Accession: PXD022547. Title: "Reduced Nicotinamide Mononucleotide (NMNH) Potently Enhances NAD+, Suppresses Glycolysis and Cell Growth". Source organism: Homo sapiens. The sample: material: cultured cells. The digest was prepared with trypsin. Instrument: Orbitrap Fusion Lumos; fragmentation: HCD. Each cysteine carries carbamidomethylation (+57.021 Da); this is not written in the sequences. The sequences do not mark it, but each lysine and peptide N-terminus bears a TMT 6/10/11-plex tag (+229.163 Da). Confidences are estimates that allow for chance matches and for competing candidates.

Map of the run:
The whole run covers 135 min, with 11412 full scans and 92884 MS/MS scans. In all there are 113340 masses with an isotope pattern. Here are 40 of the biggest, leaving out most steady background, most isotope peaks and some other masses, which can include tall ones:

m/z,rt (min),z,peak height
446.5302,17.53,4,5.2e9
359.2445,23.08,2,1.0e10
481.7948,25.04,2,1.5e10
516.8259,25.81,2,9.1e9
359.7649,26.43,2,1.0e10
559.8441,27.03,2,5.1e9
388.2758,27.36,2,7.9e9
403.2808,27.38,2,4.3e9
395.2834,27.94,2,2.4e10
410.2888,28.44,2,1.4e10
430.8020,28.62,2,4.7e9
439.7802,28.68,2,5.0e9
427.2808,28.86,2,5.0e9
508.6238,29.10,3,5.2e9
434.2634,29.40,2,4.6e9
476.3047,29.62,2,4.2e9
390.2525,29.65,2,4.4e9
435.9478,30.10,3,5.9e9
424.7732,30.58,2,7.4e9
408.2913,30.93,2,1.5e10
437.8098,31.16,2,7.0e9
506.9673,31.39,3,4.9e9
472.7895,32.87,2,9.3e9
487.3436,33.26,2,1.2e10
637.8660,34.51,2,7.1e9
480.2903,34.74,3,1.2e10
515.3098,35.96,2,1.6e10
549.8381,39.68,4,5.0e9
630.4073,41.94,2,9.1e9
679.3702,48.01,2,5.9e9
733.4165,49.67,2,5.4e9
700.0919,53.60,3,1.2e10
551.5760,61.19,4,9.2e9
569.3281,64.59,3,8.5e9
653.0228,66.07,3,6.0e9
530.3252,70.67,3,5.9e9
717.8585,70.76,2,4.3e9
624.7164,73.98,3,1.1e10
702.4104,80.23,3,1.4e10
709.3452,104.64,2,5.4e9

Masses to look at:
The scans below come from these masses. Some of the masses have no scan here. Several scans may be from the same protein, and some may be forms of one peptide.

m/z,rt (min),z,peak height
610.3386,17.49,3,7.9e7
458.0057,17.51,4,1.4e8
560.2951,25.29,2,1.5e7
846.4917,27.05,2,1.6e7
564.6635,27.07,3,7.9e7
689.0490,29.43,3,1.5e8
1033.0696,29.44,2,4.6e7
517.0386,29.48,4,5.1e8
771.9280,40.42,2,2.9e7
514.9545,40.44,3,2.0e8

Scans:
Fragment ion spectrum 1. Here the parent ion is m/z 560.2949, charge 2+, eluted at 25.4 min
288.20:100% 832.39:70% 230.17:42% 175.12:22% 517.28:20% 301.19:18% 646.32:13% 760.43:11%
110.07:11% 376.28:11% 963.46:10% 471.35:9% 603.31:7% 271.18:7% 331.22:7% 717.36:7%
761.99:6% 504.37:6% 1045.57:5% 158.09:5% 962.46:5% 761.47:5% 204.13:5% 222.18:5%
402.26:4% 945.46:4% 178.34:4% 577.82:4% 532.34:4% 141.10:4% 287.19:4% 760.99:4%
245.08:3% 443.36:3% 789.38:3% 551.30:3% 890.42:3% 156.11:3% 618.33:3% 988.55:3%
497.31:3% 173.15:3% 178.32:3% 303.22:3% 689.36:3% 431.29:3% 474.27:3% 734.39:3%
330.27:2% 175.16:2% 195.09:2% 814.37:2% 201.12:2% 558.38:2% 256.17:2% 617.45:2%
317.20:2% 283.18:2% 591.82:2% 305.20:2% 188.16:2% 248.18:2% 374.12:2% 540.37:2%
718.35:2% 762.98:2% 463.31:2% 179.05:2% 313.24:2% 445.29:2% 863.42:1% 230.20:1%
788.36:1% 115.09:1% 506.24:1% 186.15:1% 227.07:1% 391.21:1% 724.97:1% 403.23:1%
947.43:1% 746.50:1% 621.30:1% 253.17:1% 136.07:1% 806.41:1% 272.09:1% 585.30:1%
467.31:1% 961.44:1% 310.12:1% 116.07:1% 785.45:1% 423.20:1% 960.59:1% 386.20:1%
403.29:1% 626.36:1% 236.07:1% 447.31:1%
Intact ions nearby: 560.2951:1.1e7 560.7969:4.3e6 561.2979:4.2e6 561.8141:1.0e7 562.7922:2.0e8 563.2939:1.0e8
Assignments: 175.12 y1, 288.20 y2, 403.23 y3, 474.27 y4, 603.31 y5, 789.38 y7, 331.22 b1, 402.26 b2, 517.28 b3, 646.32 b4, 717.36 b5, 832.39 b6, 158.09 y1-NH3, 271.18 y2-NH3, 386.20 y3-NH3, 585.30 y5-H2O, 814.37 b6-H2O, 303.22 a1, 618.33 a4, 689.36 a5, 551.30 precursor-H2O++, 227.07 int. DE-H2O, 245.08 int. DE, 230.17 whole tag
Peptide call: TADEADLR
Assignment confidence: 99%
From: ATP-dependent DNA helicase Q5 (RECQL5, O94762)

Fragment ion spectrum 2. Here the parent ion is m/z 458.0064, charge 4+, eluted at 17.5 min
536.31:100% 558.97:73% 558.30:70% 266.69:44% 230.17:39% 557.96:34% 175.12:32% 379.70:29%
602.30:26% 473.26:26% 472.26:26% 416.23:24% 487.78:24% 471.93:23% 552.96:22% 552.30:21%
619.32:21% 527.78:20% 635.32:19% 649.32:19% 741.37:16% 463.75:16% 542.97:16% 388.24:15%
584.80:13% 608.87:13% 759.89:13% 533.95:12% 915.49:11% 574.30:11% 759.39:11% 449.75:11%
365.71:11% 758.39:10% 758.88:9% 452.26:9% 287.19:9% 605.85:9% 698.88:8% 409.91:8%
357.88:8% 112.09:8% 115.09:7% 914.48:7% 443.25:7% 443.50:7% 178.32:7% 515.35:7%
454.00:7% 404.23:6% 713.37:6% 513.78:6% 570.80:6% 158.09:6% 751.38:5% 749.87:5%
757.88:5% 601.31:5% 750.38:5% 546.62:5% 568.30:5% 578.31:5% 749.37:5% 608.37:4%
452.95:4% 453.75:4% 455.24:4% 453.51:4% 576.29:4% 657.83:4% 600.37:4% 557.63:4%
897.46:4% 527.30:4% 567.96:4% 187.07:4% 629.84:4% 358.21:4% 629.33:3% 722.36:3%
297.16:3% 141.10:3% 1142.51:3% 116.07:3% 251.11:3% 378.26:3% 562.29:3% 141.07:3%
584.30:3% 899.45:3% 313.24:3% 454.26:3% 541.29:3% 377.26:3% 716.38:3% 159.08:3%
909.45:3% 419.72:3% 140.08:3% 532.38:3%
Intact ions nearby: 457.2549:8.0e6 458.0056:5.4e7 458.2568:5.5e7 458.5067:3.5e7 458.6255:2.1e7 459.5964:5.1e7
Assignments: 175.12 y1, 532.38 y2, 266.69 y2++, 388.24 y4++, 452.26 y5++, 487.78 y6++, 536.31 y7++, 357.88 y7+++, 409.91 y8+++, 471.93 y10+++, 287.19 b1, 416.23 b2, 473.26 b3, 602.30 b4, 758.39 b5, 379.70 b5++, 463.75 b7++, 584.80 b9++, 649.32 b10++, 158.09 y1-NH3, 515.35 y2-NH3, 527.30 y7-H2O++, 605.85 y8-NH3++, 698.88 y10-NH3++, 455.24 b3-H2O, 741.37 b5-NH3, 419.72 b6-NH3++, 576.29 b9-NH3++, 574.30 a4, 453.51 precursor-H2O++++, 453.75 precursor-NH3++++, 159.08 int. EG-CO, 187.07 int. EG, 297.16 int. PAQ, 112.09 R-NH3 immonium, 230.17 whole tag, 454.00 precursor-NH3++++ 13C, 472.26 y10+++ 13C
Peptide call: GEGERPAQNEKR
Assignment confidence: 99%
From: Heterogeneous nuclear ribonucleoprotein M (HNRNPM, P52272)

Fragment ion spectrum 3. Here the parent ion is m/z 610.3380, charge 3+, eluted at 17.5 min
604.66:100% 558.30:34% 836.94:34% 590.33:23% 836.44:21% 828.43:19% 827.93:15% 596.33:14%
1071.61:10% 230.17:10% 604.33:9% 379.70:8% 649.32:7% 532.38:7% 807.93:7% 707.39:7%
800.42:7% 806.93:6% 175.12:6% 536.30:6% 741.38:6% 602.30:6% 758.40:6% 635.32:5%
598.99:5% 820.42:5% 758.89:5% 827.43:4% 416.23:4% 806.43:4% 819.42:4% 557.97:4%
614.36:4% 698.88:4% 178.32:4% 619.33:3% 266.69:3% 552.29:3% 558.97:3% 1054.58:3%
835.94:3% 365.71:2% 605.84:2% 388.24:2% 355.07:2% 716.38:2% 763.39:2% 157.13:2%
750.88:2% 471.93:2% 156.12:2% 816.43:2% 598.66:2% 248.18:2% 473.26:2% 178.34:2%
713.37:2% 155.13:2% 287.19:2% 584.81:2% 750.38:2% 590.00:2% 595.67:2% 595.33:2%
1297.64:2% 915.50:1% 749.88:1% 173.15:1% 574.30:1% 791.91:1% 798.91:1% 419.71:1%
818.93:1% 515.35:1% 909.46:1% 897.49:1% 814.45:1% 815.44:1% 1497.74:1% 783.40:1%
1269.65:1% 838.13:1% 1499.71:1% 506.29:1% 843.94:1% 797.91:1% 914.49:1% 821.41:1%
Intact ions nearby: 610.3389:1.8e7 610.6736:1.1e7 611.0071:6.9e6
The same neutral mass as scan 2, in a different charge state and at about the same time. Shared peaks include that scan's b5++, b10++, y1, y2, y2++, y4++, y7++ and y10+++.
Assignments: 175.12 y1, 532.38 y2, 266.69 y2++, 388.24 y4++, 1071.61 y7, 536.30 y7++, 614.36 y8++, 707.39 y10++, 471.93 y10+++, 287.19 b1, 416.23 b2, 473.26 b3, 602.30 b4, 758.40 b5, 379.70 b5++, 1297.64 b10, 649.32 b10++, 515.35 y2-NH3, 1054.58 y7-NH3, 605.84 y8-NH3++, 698.88 y10-NH3++, 763.39 y11-NH3++, 741.38 b5-NH3, 419.71 b6-NH3++, 909.46 b7-NH3, 574.30 a4, 604.33 precursor-H2O+++, 604.66 precursor-NH3+++, 230.17 whole tag
Peptide call: GEGERPAQNEKR
Assignment confidence: 99%
From: Heterogeneous nuclear ribonucleoprotein M (HNRNPM, P52272)

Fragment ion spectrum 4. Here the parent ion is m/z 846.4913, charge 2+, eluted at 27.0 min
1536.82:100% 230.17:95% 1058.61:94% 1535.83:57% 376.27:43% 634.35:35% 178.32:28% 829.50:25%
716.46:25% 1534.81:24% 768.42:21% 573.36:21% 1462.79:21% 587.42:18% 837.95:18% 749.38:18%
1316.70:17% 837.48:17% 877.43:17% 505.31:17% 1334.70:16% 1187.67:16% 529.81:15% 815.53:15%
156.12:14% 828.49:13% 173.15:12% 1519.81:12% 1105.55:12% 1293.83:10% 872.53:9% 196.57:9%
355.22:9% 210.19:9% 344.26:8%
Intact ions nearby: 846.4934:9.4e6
Assignments: 376.27 y1, 505.31 y2, 634.35 y3, 749.38 y4, 877.43 y5, 1105.55 y7, 587.42 b1, 716.46 b2, 815.53 b3, 1058.61 b5, 529.81 b5++, 1187.67 b6, 1316.70 b7, 837.48 precursor-H2O++, 837.95 precursor-NH3++, 230.17 whole tag
Peptide call: KEVQDEEK
Assignment confidence: 99%
From: NAD(P)H dehydrogenase [quinone] 1 (NQO1, P15559)

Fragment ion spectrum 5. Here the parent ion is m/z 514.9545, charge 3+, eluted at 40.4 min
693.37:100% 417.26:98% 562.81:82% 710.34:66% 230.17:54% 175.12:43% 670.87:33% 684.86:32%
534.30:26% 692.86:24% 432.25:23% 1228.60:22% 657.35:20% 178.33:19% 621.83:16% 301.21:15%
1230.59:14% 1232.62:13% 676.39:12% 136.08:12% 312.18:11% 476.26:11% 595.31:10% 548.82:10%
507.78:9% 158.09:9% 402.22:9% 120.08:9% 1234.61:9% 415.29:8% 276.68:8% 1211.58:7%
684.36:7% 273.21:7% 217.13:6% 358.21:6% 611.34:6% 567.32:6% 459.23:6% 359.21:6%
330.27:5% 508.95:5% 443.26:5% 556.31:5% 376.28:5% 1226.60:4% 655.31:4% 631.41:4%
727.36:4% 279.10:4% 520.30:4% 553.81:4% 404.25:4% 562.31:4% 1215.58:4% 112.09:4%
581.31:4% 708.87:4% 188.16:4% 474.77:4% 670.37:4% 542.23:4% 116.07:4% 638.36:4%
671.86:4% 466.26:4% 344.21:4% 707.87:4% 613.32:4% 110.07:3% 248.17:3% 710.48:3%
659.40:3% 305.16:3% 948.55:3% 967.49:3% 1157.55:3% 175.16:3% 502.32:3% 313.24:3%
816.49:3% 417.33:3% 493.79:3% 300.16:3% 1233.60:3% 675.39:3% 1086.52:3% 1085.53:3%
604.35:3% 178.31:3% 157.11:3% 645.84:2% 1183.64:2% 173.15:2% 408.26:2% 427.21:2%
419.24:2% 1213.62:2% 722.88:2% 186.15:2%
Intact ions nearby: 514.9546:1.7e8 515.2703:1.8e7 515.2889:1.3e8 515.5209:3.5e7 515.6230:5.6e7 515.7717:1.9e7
Assignments: 175.12 y1, 419.24 y3, 476.26 y4, 417.26 y5++, 948.55 y6, 474.77 y6++, 556.31 y7++, 621.83 y8++, 301.21 b1, 432.25 b2, 595.31 b3, 710.34 b4, 534.30 b5++, 562.81 b6++, 611.34 b7++, 157.11 y1-H2O, 158.09 y1-NH3, 305.16 y2-NH3, 402.22 y3-NH3, 459.23 y4-NH3, 816.49 y5-NH3, 466.26 y6-NH3++, 613.32 y8-NH3++, 553.81 b6-H2O++, 273.21 a1, 404.25 a2, 567.32 a3, 508.95 precursor-H2O+++, 279.10 int. YD, 415.29 int. KG, 112.09 R-NH3 immonium, 120.08 F immonium, 136.08 Y immonium, 230.17 whole tag
Peptide call: AMYDKGPFR
Assignment confidence: 99%
From: NAD(P)H dehydrogenase [quinone] 1 (NQO1, P15559)

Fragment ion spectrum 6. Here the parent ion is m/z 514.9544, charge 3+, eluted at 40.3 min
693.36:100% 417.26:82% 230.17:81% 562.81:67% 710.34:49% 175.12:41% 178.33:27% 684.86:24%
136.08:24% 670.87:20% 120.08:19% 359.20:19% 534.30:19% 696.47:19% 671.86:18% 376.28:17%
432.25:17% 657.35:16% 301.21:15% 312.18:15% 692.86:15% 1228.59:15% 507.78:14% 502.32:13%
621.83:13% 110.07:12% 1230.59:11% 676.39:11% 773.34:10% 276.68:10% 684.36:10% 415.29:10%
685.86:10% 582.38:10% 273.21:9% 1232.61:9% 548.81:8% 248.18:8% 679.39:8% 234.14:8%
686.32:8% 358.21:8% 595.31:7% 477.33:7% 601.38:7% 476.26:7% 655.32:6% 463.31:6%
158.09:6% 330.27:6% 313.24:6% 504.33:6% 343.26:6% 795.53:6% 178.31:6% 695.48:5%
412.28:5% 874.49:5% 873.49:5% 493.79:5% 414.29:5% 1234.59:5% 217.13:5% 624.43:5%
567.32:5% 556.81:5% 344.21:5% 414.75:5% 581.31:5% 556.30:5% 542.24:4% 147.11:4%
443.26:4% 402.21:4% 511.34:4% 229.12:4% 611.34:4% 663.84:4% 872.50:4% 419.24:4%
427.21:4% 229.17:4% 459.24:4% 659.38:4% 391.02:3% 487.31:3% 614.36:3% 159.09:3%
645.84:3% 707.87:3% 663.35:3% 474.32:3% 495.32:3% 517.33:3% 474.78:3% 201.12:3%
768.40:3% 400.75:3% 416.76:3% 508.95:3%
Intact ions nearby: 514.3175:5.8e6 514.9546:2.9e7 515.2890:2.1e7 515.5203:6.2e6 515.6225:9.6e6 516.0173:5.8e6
The same precursor as scan 5 and at about the same time. Shared peaks include that scan's b7++, y1, y3, y4, y5++, y6++, y7++ and y8++.
Assignments: 175.12 y1, 419.24 y3, 476.26 y4, 417.26 y5++, 474.78 y6++, 556.30 y7++, 621.83 y8++, 301.21 b1, 432.25 b2, 595.31 b3, 710.34 b4, 534.30 b5++, 562.81 b6++, 611.34 b7++, 684.86 b8++, 158.09 y1-NH3, 402.21 y3-NH3, 459.24 y4-NH3, 273.21 a1, 567.32 a3, 508.95 precursor-H2O+++, 120.08 F immonium, 136.08 Y immonium, 230.17 whole tag
Peptide call: AMYDKGPFR
Assignment confidence: 99%
From: NAD(P)H dehydrogenase [quinone] 1 (NQO1, P15559)

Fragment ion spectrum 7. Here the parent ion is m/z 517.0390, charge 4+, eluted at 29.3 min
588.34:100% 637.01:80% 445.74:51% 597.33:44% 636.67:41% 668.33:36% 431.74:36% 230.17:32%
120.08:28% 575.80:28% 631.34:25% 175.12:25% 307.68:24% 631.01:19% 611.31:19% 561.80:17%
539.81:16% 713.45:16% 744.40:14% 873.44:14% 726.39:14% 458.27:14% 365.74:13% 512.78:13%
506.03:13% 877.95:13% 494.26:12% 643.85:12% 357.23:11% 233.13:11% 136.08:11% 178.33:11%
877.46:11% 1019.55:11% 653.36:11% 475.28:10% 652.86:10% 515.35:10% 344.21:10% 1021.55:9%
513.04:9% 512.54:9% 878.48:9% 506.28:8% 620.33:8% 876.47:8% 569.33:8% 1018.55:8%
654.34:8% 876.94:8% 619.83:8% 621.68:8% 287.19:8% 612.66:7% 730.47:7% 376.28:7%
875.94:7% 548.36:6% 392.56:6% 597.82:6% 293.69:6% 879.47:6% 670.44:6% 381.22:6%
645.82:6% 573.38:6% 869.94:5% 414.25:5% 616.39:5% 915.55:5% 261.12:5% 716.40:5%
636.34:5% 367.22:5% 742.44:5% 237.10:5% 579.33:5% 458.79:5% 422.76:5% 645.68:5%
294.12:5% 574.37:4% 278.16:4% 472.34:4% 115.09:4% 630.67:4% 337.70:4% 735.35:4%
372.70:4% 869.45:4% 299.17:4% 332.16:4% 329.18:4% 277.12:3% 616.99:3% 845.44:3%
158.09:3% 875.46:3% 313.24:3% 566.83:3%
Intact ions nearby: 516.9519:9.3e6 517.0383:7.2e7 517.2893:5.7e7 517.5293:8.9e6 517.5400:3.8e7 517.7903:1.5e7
Assignments: 175.12 y1, 730.47 y4, 365.74 y4++, 422.76 y5++, 915.55 y6, 539.81 y7++, 588.34 y8++, 392.56 y8+++, 652.86 y9++, 726.39 y10++, 287.19 b1, 344.21 b2, 307.68 b4++, 381.22 b5++, 445.74 b6++, 494.26 b7++, 575.80 b8++, 611.31 b9++, 668.33 b10++, 631.01 b13+++, 158.09 y1-NH3, 515.35 y2-NH3, 616.39 y3-NH3, 713.45 y4-NH3, 357.23 y4-NH3++, 414.25 y5-NH3++, 579.33 y8-H2O++, 643.85 y9-H2O++, 597.33 b4-NH3, 299.17 b4-NH3++, 744.40 b5-NH3, 372.70 b5-NH3++, 873.44 b6-NH3, 512.54 precursor-H2O++++, 512.78 precursor-NH3++++, 233.13 int. PY-CO, 261.12 int. PY, 277.12 int. FE, 332.16 int. PYA, 120.08 F immonium, 136.08 Y immonium, 230.17 whole tag, 513.04 precursor-NH3++++ 13C, 631.34 b13+++ 13C, 653.36 y9++ 13C
Peptide call: GGNRFEPYANPTKR
Assignment confidence: 99%
From: Heterogeneous nuclear ribonucleoprotein M (HNRNPM, P52272)

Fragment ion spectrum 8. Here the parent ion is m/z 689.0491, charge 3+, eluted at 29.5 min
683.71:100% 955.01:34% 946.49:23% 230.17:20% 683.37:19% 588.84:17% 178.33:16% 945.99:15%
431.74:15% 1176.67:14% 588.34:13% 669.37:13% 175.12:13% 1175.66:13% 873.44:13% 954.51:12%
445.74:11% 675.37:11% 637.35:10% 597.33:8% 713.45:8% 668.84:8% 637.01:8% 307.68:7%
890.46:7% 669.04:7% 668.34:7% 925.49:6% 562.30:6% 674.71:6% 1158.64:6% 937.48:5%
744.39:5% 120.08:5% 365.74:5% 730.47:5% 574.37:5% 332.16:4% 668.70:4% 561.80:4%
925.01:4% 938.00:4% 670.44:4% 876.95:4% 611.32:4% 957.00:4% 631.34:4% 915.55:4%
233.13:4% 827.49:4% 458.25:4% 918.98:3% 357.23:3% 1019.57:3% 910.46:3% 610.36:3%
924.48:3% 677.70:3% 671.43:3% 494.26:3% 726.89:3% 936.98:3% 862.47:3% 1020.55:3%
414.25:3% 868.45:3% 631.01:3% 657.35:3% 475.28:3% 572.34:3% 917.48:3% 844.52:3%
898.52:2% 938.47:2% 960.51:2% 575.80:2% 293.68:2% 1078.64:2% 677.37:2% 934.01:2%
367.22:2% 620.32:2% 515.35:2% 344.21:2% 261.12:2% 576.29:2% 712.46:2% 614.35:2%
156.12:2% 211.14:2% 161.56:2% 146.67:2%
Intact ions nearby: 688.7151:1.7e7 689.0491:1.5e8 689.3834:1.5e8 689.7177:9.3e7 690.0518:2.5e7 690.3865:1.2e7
The same neutral mass as scan 7, at another charge and at about the same time. Recurring here: scan 7's b8++, b9++, b10++, y1, y4, y4++, y6 and y8++.
Assignments: 175.12 y1, 730.47 y4, 365.74 y4++, 844.52 y5, 915.55 y6, 1078.64 y7, 1175.66 y8, 588.34 y8++, 344.21 b2, 458.25 b3, 614.35 b4, 307.68 b4++, 890.46 b6, 445.74 b6++, 494.26 b7++, 575.80 b8++, 611.32 b9++, 668.34 b10++, 515.35 y2-NH3, 712.46 y4-H2O, 713.45 y4-NH3, 357.23 y4-NH3++, 827.49 y5-NH3, 414.25 y5-NH3++, 898.52 y6-NH3, 1158.64 y8-NH3, 597.33 b4-NH3, 744.39 b5-NH3, 873.44 b6-NH3, 862.47 a6, 683.37 precursor-NH3+++, 332.16 int. PYA, 120.08 F immonium, 230.17 whole tag, 588.84 y8++ 13C, 668.84 b10++ 13C, 1176.67 y8 13C
Peptide call: GGNRFEPYANPTKR
Assignment confidence: 99%
From: Heterogeneous nuclear ribonucleoprotein M (HNRNPM, P52272)

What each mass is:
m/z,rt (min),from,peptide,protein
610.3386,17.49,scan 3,GEGERPAQNEKR,HNRNPM
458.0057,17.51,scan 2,GEGERPAQNEKR,HNRNPM
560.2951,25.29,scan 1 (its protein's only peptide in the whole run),TADEADLR,RECQL5 (rests on one peptide)
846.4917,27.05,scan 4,KEVQDEEK,NQO1
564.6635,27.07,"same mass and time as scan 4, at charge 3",KEVQDEEK,NQO1
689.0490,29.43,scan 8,GGNRFEPYANPTKR,HNRNPM
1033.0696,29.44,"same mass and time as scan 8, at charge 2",GGNRFEPYANPTKR,HNRNPM
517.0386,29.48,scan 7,GGNRFEPYANPTKR,HNRNPM
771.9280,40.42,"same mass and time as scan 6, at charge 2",AMYDKGPFR,NQO1
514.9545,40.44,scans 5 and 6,AMYDKGPFR,NQO1

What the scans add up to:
- Scans 2, 3, 7 and 8: 2 peptides of Heterogeneous nuclear ribonucleoprotein M (HNRNPM, P52272). These scans cover residues 38-49 and 57-70 of its 730 residues.
- Scans 4, 5 and 6: 2 peptides of NAD(P)H dehydrogenase [quinone] 1 (NQO1, P15559). These scans cover residues 131-139 and 241-248 of its 274 residues.